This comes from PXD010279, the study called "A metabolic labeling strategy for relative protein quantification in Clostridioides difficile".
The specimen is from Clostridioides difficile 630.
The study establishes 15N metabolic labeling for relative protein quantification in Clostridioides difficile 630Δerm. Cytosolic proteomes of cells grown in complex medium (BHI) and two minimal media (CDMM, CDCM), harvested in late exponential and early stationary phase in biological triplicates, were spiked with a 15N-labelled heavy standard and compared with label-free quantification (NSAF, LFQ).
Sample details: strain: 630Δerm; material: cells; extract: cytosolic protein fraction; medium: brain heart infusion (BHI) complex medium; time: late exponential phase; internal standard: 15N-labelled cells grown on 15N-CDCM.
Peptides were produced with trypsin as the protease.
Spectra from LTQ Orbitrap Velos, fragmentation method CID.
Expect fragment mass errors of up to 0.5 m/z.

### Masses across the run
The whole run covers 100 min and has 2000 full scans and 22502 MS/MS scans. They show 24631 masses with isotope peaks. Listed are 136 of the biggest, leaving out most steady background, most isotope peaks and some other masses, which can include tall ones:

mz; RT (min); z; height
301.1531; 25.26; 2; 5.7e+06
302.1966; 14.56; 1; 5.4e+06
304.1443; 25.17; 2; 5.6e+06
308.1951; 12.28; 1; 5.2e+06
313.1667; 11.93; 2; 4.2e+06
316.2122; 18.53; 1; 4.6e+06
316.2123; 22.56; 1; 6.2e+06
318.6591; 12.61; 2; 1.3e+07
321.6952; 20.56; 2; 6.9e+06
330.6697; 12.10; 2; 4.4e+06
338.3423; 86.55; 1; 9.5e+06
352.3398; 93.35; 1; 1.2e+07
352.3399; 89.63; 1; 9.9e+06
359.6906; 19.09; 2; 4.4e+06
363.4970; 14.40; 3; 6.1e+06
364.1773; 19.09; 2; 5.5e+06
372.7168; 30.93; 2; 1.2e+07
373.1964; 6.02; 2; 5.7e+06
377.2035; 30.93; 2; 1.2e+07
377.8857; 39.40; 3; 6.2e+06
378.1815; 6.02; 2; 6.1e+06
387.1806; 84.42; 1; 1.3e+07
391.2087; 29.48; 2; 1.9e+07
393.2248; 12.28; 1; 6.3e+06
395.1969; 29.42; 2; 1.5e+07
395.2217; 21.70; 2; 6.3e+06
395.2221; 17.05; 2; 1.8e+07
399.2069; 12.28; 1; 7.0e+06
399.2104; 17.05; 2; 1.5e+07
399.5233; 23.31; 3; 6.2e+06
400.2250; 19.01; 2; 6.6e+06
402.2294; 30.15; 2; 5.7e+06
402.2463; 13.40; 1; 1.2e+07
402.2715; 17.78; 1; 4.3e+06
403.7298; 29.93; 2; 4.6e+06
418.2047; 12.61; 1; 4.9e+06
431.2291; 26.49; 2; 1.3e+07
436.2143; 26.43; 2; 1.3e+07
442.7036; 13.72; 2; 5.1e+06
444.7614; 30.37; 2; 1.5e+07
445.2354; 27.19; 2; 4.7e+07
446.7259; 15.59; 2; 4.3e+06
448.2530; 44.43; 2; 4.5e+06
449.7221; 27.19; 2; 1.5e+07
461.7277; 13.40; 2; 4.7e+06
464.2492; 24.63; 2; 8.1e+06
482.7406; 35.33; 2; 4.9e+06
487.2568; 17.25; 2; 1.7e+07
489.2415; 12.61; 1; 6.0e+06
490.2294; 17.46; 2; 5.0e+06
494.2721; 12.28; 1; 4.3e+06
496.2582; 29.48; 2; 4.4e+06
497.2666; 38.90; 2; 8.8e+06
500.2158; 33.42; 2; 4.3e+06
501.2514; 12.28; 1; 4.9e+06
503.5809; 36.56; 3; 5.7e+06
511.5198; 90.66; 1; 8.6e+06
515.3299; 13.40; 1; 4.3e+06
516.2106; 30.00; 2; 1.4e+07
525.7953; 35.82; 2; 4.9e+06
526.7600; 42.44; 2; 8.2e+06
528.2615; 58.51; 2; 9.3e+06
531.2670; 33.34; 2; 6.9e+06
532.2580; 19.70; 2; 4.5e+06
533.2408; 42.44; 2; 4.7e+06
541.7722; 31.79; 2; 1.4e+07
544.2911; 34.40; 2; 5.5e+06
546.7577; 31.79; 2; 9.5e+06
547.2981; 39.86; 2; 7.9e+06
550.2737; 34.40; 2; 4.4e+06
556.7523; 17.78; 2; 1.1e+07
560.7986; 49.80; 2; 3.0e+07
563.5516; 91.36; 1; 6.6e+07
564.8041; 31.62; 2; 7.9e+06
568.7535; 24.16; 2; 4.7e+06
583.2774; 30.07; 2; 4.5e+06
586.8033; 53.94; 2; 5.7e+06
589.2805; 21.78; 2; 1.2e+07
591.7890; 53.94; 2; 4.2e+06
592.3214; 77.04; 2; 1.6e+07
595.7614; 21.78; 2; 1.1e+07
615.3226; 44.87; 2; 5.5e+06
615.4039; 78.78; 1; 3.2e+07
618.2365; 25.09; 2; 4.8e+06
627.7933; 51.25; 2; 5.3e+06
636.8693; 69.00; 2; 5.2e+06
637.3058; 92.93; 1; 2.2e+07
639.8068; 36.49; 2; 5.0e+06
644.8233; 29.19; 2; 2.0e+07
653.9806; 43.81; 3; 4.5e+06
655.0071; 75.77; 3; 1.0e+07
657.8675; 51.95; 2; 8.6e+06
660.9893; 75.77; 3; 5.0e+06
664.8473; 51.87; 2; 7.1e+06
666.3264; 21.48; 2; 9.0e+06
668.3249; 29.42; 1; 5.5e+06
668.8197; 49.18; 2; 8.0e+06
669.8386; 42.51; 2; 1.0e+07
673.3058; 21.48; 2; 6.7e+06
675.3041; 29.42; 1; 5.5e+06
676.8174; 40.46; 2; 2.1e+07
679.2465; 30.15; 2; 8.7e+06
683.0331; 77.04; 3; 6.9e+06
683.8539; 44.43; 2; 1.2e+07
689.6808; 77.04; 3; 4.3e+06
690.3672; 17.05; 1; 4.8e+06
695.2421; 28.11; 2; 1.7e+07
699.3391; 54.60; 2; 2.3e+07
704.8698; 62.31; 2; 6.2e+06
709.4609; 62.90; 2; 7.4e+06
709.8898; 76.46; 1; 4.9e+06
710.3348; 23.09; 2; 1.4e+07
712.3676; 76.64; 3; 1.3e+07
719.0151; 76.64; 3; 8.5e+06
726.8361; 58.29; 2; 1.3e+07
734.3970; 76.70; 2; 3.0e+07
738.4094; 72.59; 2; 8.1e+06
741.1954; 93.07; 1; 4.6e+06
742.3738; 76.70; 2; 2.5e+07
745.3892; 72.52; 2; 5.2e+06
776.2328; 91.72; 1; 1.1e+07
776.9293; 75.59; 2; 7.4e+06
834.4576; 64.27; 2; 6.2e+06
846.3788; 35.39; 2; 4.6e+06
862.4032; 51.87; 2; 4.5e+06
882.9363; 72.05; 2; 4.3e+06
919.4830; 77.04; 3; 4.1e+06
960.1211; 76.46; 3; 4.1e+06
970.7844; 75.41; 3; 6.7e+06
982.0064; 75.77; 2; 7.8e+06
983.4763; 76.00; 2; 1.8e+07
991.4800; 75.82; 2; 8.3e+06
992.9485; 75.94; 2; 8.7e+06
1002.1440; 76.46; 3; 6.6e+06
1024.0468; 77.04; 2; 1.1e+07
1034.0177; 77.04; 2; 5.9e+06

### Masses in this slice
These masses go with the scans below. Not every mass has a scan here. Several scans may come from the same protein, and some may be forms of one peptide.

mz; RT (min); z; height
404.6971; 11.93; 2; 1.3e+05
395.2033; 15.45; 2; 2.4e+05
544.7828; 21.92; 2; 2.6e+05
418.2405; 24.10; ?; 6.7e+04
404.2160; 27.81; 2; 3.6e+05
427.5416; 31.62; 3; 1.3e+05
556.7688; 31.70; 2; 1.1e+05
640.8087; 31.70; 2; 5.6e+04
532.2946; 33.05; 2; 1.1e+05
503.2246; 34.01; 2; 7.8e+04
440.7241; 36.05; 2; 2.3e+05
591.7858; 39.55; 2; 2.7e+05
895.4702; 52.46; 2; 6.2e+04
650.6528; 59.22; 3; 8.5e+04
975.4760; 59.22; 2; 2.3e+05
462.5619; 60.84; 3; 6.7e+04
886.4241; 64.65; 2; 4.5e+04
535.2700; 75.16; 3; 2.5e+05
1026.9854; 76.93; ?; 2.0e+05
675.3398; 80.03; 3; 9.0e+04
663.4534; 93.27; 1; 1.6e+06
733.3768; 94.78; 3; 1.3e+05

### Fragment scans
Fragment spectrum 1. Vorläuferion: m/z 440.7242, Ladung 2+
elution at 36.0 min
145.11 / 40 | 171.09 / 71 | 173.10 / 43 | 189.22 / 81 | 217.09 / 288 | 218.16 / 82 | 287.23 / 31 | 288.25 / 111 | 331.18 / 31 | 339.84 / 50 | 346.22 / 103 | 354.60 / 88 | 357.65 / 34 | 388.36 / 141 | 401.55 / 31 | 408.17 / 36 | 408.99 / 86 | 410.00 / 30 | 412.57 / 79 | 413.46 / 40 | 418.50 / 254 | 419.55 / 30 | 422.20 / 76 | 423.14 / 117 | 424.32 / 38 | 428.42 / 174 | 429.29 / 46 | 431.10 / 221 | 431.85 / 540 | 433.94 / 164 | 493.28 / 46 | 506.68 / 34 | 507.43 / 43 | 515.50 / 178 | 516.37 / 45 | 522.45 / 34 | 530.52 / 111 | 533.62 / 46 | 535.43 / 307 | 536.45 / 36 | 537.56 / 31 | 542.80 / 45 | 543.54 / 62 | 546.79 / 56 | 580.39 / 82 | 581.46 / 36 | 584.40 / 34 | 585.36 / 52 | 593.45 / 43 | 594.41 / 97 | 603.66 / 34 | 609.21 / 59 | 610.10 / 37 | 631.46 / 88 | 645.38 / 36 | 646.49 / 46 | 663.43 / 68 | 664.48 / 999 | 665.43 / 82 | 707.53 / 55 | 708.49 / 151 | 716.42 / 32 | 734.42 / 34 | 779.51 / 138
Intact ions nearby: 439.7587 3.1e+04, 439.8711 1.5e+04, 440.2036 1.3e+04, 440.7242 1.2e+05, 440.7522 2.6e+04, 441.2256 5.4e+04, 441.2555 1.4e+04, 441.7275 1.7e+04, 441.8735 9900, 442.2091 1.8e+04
Candidate: TDEFGIAK 0.99
From: RNA methylase (CD630_17800, Q186Y7)
Peak identities: 189.22 [a2], 217.09 [b2], 346.22 [b3], 388.36 [y4], 431.85 [precursor-H2O++], 493.28 [b4], 535.43 [y5], 536.45 [y5 isotope], 645.38 [b6-H2O], 646.49 [y6-H2O], 663.43 [b6], 664.48 [y6], 665.43 [y6 isotope], 716.42 [b7-H2O], 734.42 [b7], 779.51 [y7]

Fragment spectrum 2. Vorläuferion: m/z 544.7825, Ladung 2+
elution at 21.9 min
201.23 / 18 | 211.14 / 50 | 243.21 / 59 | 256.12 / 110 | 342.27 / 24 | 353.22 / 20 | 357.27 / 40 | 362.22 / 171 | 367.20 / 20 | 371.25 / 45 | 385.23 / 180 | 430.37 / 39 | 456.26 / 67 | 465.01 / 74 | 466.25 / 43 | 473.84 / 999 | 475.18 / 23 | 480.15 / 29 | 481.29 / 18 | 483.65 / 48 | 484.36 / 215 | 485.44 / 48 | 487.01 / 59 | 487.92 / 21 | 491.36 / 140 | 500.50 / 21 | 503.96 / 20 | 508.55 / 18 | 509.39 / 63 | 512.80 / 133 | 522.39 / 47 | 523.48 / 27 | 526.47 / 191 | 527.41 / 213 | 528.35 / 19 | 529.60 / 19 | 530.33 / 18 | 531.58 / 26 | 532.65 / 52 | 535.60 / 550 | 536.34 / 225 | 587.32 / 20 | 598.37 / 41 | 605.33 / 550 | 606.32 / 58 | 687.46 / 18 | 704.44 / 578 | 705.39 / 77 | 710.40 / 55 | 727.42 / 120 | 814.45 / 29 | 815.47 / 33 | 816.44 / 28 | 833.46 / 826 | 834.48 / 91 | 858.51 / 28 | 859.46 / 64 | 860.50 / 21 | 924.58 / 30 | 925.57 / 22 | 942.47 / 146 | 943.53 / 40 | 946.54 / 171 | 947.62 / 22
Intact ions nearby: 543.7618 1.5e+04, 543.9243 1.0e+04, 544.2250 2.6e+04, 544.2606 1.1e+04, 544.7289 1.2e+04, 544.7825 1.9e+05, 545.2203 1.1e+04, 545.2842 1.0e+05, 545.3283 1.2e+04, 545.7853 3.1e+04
Candidate: AAIEVNESQK 0.99
From: UDP-glucose 6-dehydrogenase (rkpK, Q183L0)
Peak identities: 256.12 [b3], 357.27 [a4], 362.22 [y3], 367.20 [b4-H2O], 385.23 [b4], 473.84 [y8++], 484.36 [b5], 485.44 [b5 isotope], 491.36 [y4], 509.39 [y9++], 535.60 [precursor-H2O++], 587.32 [y5-H2O], 598.37 [b6], 605.33 [y5], 606.32 [y5 isotope], 704.44 [y6], 705.39 [y6 isotope], 710.40 [b7-NH3], 727.42 [b7], 814.45 [b8], 815.47 [y7-H2O], 833.46 [y7], 834.48 [y7 isotope], 924.58 [b9-H2O], 942.47 [b9], 943.53 [b9 isotope], 946.54 [y8], 947.62 [y8 isotope]

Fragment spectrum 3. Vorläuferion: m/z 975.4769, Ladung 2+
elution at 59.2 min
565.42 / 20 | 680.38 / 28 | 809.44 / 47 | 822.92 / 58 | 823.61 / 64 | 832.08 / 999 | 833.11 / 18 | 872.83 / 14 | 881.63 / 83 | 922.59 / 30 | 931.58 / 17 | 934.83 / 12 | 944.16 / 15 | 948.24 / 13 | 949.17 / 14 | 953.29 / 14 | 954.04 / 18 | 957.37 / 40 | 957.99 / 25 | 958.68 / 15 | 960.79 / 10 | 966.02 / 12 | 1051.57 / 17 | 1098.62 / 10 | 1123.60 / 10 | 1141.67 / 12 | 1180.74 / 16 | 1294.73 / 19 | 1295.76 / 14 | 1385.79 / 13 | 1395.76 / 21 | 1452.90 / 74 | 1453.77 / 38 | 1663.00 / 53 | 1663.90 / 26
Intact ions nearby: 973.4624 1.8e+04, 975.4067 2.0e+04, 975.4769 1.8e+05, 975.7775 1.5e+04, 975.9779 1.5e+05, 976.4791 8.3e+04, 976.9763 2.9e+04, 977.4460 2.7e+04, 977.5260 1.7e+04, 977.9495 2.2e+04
Candidate: STVPIGTNEEIEDYINR 0.99
From: UDP-glucose 6-dehydrogenase (rkpK, Q183L0)
Peak identities: 565.42 [y4], 680.38 [y5], 809.44 [y6], 822.92 [y14-H2O++], 832.08 [y14++], 881.63 [y15++ or b9-H2O], 922.59 [y7], 1141.67 [b11], 1385.79 [b13], 1395.76 [y11], 1452.90 [y12], 1453.77 [y12 isotope], 1663.00 [y14], 1663.90 [y14 isotope]

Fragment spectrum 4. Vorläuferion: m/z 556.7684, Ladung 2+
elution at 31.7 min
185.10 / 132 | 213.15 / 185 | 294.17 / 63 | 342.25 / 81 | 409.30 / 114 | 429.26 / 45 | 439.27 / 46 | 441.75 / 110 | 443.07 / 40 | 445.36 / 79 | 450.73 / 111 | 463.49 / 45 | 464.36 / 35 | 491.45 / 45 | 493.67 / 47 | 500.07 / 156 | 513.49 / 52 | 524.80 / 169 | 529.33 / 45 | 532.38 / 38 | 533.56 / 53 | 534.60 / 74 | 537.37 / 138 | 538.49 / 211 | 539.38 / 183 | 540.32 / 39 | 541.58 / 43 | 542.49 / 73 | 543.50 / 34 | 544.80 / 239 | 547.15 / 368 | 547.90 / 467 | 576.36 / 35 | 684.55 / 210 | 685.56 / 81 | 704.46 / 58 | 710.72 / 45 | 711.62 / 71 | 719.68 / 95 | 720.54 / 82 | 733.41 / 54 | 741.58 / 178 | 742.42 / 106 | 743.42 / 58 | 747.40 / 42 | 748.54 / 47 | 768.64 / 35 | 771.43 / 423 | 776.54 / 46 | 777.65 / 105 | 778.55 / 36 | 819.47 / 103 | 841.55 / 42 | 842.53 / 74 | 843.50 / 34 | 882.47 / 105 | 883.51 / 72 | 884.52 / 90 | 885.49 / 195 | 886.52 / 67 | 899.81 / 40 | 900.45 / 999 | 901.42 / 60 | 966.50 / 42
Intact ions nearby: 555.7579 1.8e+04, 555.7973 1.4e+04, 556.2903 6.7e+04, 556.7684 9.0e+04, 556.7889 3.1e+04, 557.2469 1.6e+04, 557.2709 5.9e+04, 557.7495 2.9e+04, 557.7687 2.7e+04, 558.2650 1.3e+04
Candidate: LVESFQDM(ox)K 0.99
From: UDP-glucose 6-dehydrogenase (rkpK, Q183L0)
Peak identities: 185.10 [a2], 213.15 [b2], 294.17 [y2], 342.25 [b3], 409.30 [y3], 429.26 [b4], 441.75 [y7-H2O++], 450.73 [y7++], 537.37 [y4], 547.90 [precursor-H2O++], 576.36 [b5], 704.46 [b6], 771.43 [y6], 819.47 [b7], 882.47 [y7-H2O], 900.45 [y7], 901.42 [y7 isotope], 966.50 [b8]

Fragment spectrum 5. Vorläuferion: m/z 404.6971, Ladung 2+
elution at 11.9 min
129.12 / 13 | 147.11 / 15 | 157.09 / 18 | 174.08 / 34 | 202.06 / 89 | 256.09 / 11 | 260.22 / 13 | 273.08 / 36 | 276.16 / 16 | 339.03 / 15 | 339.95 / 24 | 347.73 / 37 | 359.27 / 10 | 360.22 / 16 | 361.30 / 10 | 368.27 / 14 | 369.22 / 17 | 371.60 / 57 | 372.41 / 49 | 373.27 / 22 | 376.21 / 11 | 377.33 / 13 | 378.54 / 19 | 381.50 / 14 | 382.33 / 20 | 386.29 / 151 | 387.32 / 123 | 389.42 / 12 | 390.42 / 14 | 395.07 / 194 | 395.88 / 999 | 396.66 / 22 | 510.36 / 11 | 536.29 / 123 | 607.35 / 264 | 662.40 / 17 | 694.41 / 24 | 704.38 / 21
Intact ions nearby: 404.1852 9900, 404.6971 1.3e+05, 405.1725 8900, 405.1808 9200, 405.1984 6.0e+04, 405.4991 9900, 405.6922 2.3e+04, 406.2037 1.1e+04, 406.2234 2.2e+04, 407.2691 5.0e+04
Candidate: NSAEM(ox)IK 0.99
From: UDP-glucose 6-dehydrogenase (rkpK, Q183L0)
Peak identities: 174.08 [a2], 202.06 [b2], 273.08 [b3], 347.73 [y6++], 395.88 [precursor-H2O++], 536.29 [y4], 607.35 [y5], 694.41 [y6]

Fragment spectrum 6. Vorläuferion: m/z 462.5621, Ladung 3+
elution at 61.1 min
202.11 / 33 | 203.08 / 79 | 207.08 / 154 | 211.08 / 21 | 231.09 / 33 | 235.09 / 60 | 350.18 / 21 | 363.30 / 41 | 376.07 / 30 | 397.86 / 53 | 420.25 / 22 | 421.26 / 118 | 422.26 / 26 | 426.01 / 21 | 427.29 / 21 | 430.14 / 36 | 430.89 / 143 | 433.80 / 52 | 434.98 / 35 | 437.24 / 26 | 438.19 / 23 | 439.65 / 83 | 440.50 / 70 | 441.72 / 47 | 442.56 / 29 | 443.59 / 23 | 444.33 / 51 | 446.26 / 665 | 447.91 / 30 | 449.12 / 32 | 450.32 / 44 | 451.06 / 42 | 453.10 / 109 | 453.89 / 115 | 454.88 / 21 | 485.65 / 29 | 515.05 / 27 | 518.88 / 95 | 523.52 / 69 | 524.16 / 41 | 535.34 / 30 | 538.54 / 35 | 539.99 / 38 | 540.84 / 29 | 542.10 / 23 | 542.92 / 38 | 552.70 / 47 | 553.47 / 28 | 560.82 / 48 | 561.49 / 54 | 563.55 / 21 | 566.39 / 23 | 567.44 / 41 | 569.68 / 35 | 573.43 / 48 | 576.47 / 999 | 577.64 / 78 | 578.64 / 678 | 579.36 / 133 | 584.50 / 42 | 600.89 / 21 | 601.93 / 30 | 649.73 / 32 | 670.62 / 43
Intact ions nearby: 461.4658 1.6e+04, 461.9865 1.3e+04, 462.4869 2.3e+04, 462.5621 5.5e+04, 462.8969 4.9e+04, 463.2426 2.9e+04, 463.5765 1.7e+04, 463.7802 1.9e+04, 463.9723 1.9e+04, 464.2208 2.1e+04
Candidate: SFDELFENTKR 0.90
From: RNA methylase (CD630_17800, Q186Y7)
Peak identities: 207.08 [a2], 235.09 [b2], 350.18 [b3], 518.88 [y8++], 576.47 [y9++]

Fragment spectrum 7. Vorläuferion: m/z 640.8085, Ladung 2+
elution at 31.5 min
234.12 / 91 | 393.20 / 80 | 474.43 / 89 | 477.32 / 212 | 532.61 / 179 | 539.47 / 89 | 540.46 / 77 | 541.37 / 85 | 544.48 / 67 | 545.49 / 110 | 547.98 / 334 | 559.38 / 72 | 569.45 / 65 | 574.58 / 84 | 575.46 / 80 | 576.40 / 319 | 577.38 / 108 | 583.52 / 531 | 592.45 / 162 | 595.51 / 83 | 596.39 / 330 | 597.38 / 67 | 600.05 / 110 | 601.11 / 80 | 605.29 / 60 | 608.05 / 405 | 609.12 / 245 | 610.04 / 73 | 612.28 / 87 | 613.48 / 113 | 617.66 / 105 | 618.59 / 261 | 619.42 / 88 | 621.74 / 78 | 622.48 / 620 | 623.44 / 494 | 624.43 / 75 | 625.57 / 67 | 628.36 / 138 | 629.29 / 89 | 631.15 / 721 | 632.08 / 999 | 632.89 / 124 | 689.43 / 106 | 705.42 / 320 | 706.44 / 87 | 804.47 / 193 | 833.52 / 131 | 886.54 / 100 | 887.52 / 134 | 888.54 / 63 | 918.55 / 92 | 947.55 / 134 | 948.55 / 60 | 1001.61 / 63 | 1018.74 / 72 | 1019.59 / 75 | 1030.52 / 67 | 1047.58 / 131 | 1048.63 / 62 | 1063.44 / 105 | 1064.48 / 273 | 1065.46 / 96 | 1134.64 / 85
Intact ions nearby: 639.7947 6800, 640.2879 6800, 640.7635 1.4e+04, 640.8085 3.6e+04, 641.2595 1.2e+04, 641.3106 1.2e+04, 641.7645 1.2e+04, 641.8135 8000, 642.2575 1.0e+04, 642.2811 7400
Candidate: DAFNKIDNESK 0.99
From: RNA methylase (CD630_17800, Q186Y7)
Peak identities: 234.12 [y2], 474.43 [y8++], 477.32 [y4], 547.98 [y9++], 559.38 [b5-NH3], 576.40 [b5], 577.38 [b5 isotope], 583.52 [y10++], 592.45 [y5], 632.08 [precursor-H2O++], 689.43 [b6], 705.42 [y6], 706.44 [y6 isotope], 804.47 [b7], 833.52 [y7], 918.55 [b8], 947.55 [y8], 948.55 [y8 isotope], 1019.59 [a9], 1030.52 [b9-NH3], 1047.58 [b9], 1048.63 [b9 isotope], 1134.64 [b10]

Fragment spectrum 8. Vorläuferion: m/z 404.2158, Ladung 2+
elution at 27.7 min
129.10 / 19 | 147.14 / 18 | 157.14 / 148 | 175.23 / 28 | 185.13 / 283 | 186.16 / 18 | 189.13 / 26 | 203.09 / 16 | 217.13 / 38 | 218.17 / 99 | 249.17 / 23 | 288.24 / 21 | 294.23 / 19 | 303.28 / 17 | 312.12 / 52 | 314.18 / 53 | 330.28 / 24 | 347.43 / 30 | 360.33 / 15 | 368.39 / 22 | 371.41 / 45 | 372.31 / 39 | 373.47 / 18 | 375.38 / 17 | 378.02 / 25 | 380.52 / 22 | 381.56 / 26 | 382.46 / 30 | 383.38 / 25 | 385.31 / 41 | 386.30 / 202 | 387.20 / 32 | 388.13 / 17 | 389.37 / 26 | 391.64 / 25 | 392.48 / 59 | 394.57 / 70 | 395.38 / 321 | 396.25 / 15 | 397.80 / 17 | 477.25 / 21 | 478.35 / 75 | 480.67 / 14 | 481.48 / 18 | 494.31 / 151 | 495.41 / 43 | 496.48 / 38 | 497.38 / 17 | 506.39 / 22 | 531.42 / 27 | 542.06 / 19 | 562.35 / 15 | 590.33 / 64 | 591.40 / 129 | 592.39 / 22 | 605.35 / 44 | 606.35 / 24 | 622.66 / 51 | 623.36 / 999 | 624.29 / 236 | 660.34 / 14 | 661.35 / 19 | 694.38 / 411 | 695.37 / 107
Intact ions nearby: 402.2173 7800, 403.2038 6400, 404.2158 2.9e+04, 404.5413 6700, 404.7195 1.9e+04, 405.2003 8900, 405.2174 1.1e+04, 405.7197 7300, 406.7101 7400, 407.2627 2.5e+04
Candidate: IAEFEAK 0.99
From: RNA methylase (CD630_17800, Q186Y7)
Peak identities: 157.14 [a2], 185.13 [b2], 218.17 [y2], 314.18 [b3], 330.28 [y3-NH3], 395.38 [precursor-H2O++], 477.25 [y4-NH3], 494.31 [y4], 495.41 [y4 isotope], 590.33 [b5], 605.35 [y5-H2O], 623.36 [y5], 624.29 [y5 isotope], 694.38 [y6], 695.37 [y6 isotope]

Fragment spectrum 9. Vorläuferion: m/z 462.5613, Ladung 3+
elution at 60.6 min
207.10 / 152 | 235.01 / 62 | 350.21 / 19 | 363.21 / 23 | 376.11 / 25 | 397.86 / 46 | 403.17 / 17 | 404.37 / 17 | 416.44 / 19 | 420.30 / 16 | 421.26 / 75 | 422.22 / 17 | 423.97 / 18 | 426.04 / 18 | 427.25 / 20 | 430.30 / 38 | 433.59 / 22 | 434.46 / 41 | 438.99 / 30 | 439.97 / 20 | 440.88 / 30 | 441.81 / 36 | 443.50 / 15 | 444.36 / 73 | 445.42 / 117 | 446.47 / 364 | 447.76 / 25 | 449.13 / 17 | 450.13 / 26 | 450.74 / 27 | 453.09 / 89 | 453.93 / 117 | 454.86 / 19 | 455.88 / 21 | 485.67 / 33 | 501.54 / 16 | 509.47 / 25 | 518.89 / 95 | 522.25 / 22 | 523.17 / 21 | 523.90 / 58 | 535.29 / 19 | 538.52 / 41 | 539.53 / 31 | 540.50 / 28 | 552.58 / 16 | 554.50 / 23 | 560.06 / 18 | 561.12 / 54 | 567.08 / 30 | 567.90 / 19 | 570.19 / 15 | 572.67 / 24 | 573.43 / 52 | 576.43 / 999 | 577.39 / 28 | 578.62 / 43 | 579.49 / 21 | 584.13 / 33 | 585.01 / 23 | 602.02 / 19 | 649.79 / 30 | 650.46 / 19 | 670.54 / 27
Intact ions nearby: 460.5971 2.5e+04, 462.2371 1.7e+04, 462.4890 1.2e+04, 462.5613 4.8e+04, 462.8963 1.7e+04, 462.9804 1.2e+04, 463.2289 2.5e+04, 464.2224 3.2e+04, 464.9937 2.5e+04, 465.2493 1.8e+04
The same precursor as scan 6 and at about the same time. Recurring here: that scan's b2, y8++ and y9++.
Candidate: SFDELFENTKR 0.95
From: RNA methylase (CD630_17800, Q186Y7)
Peak identities: 207.10 [a2], 235.01 [b2], 445.42 [y7-H2O++], 453.93 [y7++], 518.89 [y8++], 576.43 [y9++]

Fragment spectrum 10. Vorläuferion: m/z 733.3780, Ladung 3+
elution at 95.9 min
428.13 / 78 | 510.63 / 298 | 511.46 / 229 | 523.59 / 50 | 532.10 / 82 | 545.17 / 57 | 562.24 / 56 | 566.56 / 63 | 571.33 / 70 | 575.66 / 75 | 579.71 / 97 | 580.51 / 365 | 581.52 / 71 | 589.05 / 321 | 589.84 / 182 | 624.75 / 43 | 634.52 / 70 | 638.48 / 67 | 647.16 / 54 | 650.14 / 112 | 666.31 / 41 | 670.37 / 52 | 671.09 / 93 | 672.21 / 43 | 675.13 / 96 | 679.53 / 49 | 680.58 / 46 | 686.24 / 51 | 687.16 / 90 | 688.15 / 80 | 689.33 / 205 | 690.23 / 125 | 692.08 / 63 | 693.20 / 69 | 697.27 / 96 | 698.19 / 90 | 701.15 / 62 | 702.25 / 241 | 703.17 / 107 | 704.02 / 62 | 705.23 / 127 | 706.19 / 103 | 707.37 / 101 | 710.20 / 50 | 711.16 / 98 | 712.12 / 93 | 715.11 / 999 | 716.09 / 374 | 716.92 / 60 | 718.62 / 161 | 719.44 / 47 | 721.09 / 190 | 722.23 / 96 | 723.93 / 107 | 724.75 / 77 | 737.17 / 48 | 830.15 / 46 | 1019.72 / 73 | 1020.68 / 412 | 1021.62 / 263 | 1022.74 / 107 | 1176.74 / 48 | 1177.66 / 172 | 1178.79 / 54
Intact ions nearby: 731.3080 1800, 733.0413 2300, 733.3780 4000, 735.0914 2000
Candidate: no confident match

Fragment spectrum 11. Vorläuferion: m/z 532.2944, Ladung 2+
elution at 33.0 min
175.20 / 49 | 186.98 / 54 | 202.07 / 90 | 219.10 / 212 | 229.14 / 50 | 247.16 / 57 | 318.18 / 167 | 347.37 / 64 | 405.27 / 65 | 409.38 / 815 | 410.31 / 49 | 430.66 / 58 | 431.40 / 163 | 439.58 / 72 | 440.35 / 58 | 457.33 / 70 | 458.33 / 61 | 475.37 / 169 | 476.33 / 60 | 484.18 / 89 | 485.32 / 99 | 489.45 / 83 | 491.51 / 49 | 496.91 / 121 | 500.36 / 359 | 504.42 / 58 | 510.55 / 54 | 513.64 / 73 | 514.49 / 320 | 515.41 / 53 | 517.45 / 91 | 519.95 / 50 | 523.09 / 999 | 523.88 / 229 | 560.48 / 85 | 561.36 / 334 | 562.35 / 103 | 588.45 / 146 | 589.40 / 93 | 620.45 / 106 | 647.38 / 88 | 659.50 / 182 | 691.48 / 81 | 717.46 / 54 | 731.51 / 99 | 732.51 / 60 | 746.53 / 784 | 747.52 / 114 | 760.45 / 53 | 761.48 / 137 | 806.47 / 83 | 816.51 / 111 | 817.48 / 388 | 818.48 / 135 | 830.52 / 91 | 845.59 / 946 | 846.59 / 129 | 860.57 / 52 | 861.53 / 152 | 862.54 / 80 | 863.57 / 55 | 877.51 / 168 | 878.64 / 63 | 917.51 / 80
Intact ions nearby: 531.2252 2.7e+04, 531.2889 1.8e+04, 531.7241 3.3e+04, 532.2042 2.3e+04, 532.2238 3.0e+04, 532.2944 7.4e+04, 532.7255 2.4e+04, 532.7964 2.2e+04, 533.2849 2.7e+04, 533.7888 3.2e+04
Candidate: AM(ox)VSAIQLSK 0.99
From: Guanine deaminase (Guanase) (Guanine aminase) (Guanine aminohydrolase) (GAH) (guaD, Q186L8)
Peak identities: 219.10 [b2], 318.18 [b3], 347.37 [y3], 405.27 [b4], 457.33 [y4-H2O], 475.37 [y4], 476.33 [b5], 496.91 [y9++], 523.09 [precursor-H2O++], 588.45 [y5], 659.50 [y6], 717.46 [b7], 746.53 [y7], 747.52 [y7 isotope], 830.52 [b8], 845.59 [y8], 846.59 [y8 isotope], 917.51 [b9]

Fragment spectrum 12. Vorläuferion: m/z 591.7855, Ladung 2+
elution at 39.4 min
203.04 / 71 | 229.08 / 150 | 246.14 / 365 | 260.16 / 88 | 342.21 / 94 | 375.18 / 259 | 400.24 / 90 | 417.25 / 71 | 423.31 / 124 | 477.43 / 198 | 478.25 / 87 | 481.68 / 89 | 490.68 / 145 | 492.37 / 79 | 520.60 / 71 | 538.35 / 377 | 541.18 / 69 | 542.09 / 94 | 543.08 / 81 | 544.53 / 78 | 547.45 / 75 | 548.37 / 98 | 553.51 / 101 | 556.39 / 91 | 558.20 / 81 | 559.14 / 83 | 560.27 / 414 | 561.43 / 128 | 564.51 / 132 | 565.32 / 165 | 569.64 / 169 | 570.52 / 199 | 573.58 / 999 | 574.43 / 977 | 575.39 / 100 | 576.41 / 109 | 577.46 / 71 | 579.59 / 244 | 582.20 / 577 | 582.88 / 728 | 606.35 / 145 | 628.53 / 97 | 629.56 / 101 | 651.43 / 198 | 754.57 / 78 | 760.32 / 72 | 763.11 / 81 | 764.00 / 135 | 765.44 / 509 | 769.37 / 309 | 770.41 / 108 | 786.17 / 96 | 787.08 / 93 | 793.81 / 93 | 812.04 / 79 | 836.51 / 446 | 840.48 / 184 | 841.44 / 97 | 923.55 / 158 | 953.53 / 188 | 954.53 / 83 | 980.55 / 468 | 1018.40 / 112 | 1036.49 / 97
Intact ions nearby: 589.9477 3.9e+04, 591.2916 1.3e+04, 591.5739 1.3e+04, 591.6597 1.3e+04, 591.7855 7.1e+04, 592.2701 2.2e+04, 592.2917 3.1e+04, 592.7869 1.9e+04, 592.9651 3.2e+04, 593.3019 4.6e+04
Candidate: SDGSANLDYIK 0.99
From: UDP-glucose 6-dehydrogenase (rkpK, Q183L0)
Peak identities: 203.04 [b2], 260.16 [b3 or y2], 400.24 [b5-H2O], 423.31 [y3], 538.35 [y4], 548.37 [y10++], 582.88 [precursor-H2O++], 651.43 [y5], 760.32 [b8], 765.44 [y6], 836.51 [y7], 923.55 [y8], 980.55 [y9], 1018.40 [b10-H2O], 1036.49 [b10]

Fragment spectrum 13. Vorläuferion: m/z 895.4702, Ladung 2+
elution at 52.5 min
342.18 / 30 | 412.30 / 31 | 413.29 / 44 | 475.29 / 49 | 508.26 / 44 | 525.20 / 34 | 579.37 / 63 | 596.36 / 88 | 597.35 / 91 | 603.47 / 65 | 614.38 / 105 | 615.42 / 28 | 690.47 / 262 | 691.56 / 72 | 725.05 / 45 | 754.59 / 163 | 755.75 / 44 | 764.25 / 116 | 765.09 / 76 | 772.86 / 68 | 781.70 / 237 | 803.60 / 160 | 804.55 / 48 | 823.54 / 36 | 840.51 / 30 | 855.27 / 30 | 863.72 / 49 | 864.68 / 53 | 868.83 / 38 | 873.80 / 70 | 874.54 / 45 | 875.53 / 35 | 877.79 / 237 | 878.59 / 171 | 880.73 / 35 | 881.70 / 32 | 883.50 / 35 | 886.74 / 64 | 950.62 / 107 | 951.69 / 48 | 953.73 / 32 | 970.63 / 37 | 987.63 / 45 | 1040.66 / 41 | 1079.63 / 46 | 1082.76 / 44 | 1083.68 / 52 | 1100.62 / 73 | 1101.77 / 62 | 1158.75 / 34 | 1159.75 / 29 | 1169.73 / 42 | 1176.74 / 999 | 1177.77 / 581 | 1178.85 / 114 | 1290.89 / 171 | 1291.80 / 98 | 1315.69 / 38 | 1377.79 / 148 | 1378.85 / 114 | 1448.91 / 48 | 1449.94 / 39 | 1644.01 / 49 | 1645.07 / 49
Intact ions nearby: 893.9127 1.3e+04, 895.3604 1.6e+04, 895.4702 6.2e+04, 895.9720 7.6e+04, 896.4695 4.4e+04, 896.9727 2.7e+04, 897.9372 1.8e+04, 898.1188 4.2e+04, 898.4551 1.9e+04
Candidate: VELASNPEFLSQGTAVK 0.99
From: UDP-glucose 6-dehydrogenase (rkpK, Q183L0)
Peak identities: 342.18 [b3], 413.29 [b4], 475.29 [y5], 596.36 [b6-H2O], 597.35 [b6-NH3], 603.47 [y6], 614.38 [b6], 615.42 [b6 isotope], 690.47 [y7], 691.56 [y7 isotope], 725.05 [y14++], 781.70 [y15++], 803.60 [y8], 804.55 [y8 isotope], 823.54 [b8-NH3], 840.51 [b8], 886.74 [precursor-H2O++], 950.62 [y9], 951.69 [y9 isotope], 970.63 [b9-NH3], 987.63 [b9], 1079.63 [y10], 1082.76 [b10-H2O], 1083.68 [b10-NH3], 1100.62 [b10], 1101.77 [b10 isotope], 1158.75 [y11-H2O], 1169.73 [b11-H2O], 1176.74 [y11], 1177.77 [y11 isotope], 1290.89 [y12], 1291.80 [y12 isotope], 1315.69 [b12], 1377.79 [y13], 1378.85 [y13 isotope], 1448.91 [y14], 1449.94 [y14 isotope], 1644.01 [b16], 1645.07 [b16 isotope]

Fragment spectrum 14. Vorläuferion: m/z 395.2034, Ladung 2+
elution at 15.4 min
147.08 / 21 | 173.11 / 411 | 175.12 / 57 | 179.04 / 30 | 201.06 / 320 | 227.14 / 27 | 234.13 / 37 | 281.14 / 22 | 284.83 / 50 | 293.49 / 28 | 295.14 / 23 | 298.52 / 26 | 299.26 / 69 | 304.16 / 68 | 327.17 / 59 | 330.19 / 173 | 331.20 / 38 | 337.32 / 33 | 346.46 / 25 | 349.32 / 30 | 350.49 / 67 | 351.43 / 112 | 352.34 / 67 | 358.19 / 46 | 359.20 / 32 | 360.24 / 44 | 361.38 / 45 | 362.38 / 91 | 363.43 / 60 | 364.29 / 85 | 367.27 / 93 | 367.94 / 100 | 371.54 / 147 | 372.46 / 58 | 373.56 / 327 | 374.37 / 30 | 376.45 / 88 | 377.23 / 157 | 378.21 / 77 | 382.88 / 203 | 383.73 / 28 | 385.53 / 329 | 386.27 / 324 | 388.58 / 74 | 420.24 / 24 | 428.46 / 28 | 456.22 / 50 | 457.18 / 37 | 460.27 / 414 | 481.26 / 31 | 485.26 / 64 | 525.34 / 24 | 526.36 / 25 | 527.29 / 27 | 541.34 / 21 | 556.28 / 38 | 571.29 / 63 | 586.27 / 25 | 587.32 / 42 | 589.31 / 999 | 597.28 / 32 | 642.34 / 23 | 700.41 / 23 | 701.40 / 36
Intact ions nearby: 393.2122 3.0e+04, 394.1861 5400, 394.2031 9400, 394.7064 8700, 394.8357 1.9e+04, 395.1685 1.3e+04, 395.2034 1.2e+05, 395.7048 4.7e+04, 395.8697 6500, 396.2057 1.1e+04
Candidate: SLEPESK 0.95
From: Guanine deaminase (Guanase) (Guanine aminase) (Guanine aminohydrolase) (GAH) (guaD, Q186L8)
Peak identities: 147.08 [y1], 173.11 [a2], 201.06 [b2], 234.13 [y2], 330.19 [b3], 386.27 [precursor-H2O++], 460.27 [y4], 556.28 [b5], 571.29 [y5-H2O], 589.31 [y5]

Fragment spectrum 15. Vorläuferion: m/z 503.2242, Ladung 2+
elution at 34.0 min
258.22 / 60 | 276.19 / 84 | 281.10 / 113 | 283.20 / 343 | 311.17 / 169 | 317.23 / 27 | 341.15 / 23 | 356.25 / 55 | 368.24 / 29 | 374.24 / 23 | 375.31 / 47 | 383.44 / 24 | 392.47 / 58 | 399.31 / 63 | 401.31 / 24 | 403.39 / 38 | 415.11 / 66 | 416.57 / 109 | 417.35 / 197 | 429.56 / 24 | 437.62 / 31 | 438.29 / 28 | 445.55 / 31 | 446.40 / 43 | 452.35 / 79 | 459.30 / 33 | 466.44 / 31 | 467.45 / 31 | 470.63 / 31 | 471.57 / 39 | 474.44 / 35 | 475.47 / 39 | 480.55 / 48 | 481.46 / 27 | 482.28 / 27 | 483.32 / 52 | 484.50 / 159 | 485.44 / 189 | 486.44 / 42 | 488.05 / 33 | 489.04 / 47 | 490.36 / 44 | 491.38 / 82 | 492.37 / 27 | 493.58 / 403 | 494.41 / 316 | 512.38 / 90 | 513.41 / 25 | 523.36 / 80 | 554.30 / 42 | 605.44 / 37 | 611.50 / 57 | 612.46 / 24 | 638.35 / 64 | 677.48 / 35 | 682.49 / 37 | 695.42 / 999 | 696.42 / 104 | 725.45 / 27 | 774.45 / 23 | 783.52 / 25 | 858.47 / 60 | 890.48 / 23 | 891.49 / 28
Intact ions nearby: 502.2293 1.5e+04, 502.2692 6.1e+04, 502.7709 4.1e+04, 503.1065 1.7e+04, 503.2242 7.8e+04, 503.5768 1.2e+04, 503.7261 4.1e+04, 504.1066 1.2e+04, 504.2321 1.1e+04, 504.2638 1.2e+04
Candidate: FYGDAYNR 0.99
From: Guanine deaminase (Guanase) (Guanine aminase) (Guanine aminohydrolase) (GAH) (guaD, Q186L8)
Peak identities: 283.20 [a2], 311.17 [b2], 368.24 [b3], 452.35 [y3], 483.32 [b4], 523.36 [y4], 554.30 [b5], 638.35 [y5], 677.48 [y6-H2O], 695.42 [y6], 696.42 [y6 isotope], 858.47 [y7]

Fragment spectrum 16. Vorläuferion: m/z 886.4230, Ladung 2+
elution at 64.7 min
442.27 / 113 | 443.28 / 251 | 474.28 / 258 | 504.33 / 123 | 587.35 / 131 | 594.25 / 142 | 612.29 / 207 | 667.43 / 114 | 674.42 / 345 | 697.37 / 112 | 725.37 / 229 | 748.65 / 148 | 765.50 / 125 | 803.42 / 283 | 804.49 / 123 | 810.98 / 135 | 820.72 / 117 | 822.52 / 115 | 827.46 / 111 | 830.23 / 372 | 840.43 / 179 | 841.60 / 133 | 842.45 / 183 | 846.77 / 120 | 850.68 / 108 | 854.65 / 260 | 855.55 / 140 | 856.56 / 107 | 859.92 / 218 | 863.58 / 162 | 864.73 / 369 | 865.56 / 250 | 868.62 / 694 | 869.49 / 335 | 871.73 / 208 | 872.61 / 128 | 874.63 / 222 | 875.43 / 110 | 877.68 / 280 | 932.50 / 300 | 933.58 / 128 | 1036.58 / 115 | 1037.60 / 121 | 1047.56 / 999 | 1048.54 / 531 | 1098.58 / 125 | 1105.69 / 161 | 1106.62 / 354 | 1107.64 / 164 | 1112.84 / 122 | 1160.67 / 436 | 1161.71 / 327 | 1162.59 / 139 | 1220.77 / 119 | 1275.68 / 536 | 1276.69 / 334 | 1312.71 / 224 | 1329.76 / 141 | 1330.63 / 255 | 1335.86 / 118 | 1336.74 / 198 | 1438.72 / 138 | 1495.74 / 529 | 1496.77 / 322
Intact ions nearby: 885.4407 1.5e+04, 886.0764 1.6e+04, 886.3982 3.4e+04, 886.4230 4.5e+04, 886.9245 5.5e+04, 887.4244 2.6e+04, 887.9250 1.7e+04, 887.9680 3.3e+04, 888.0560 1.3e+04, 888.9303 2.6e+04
Candidate: IYGYDIDEESIDIAR 0.99
From: RNA methylase (CD630_17800, Q186Y7)
Peak identities: 474.28 [y4], 587.35 [y5], 594.25 [b5-H2O], 612.29 [b5], 674.42 [y6], 697.37 [a6], 725.37 [b6], 748.65 [y13++], 803.42 [y7], 804.49 [y7 isotope], 830.23 [y14++], 840.43 [b7], 877.68 [precursor-H2O++], 932.50 [y8], 933.58 [y8 isotope], 1047.56 [y9], 1048.54 [y9 isotope], 1098.58 [b9], 1160.67 [y10], 1161.71 [y10 isotope], 1275.68 [y11], 1276.69 [y11 isotope], 1438.72 [y12], 1495.74 [y13], 1496.77 [y13 isotope]

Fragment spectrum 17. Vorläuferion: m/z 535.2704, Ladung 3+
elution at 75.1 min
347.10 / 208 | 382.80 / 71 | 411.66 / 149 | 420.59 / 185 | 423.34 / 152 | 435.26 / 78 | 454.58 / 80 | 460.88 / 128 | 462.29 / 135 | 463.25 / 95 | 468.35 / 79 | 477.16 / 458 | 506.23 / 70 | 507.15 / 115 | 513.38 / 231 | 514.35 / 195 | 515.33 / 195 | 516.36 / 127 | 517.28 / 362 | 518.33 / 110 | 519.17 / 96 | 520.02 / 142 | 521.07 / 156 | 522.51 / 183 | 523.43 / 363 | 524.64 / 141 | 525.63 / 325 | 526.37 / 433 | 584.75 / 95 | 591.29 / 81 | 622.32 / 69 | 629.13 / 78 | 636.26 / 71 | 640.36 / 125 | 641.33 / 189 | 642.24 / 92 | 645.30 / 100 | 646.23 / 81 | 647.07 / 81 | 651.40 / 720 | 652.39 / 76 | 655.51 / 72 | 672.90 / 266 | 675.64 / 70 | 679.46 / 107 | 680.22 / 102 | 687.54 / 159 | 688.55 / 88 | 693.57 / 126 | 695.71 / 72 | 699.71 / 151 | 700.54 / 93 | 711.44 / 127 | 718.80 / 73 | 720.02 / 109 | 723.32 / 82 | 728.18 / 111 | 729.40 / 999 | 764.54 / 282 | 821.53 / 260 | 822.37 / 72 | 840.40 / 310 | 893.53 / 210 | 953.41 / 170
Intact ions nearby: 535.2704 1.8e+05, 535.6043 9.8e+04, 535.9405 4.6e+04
Candidate: HGNTETAELLDYIK 0.99
From: DNA-directed RNA polymerase subunit beta' (rpoC, Q18CF3)
Peak identities: 382.80 [y6++], 423.34 [y3], 468.35 [b9-H2O++], 477.16 [b9++], 591.29 [b11++], 622.32 [b6-H2O], 640.36 [b6], 651.40 [y5], 652.39 [y5 isotope], 672.90 [b12++], 711.44 [b7], 729.40 [b13++], 764.54 [y6], 840.40 [b8], 893.53 [y7], 953.41 [b9]

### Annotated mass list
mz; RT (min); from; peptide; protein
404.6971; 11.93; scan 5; NSAEM(ox)IK; rkpK
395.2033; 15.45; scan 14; SLEPESK; guaD
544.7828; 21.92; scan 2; AAIEVNESQK; rkpK
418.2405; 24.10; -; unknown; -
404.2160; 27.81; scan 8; IAEFEAK; RNA methylase (Q186Y7)
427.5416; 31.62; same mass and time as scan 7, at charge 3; DAFNKIDNESK; RNA methylase (Q186Y7)
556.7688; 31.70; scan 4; LVESFQDM(ox)K; rkpK
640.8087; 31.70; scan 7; DAFNKIDNESK; RNA methylase (Q186Y7)
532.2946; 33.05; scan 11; AM(ox)VSAIQLSK; guaD
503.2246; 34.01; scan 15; FYGDAYNR; guaD
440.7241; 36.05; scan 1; TDEFGIAK; RNA methylase (Q186Y7)
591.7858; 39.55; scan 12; SDGSANLDYIK; rkpK
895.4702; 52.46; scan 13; VELASNPEFLSQGTAVK; rkpK
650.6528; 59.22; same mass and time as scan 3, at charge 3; STVPIGTNEEIEDYINR; rkpK
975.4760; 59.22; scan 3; STVPIGTNEEIEDYINR; rkpK
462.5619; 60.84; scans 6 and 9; SFDELFENTKR; RNA methylase (Q186Y7)
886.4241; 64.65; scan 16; IYGYDIDEESIDIAR; RNA methylase (Q186Y7)
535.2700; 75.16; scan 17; HGNTETAELLDYIK; rpoC
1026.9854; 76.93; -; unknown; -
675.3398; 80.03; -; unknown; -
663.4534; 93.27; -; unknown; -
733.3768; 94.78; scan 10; unknown; -

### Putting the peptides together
- Scans 1, 6, 7, 8, 9 and 16: 5 peptides of RNA methylase (CD630_17800, Q186Y7). These scans cover residues 41-48, 63-80, 244-254 and 257-271 of its 382 residues.
- Scans 2, 3, 4, 5, 12 and 13: 6 peptides of UDP-glucose 6-dehydrogenase (rkpK, Q183L0). These scans cover residues 91-101, 121-137, 145-161, 199-205, 285-294 and 304-312 of its 431 residues.
- Scans 11, 14 and 15: 3 peptides of Guanine deaminase (Guanase) (Guanine aminase) (Guanine aminohydrolase) (GAH) (guaD, Q186L8). These scans cover residues 234-248 and 324-333 of its 423 residues.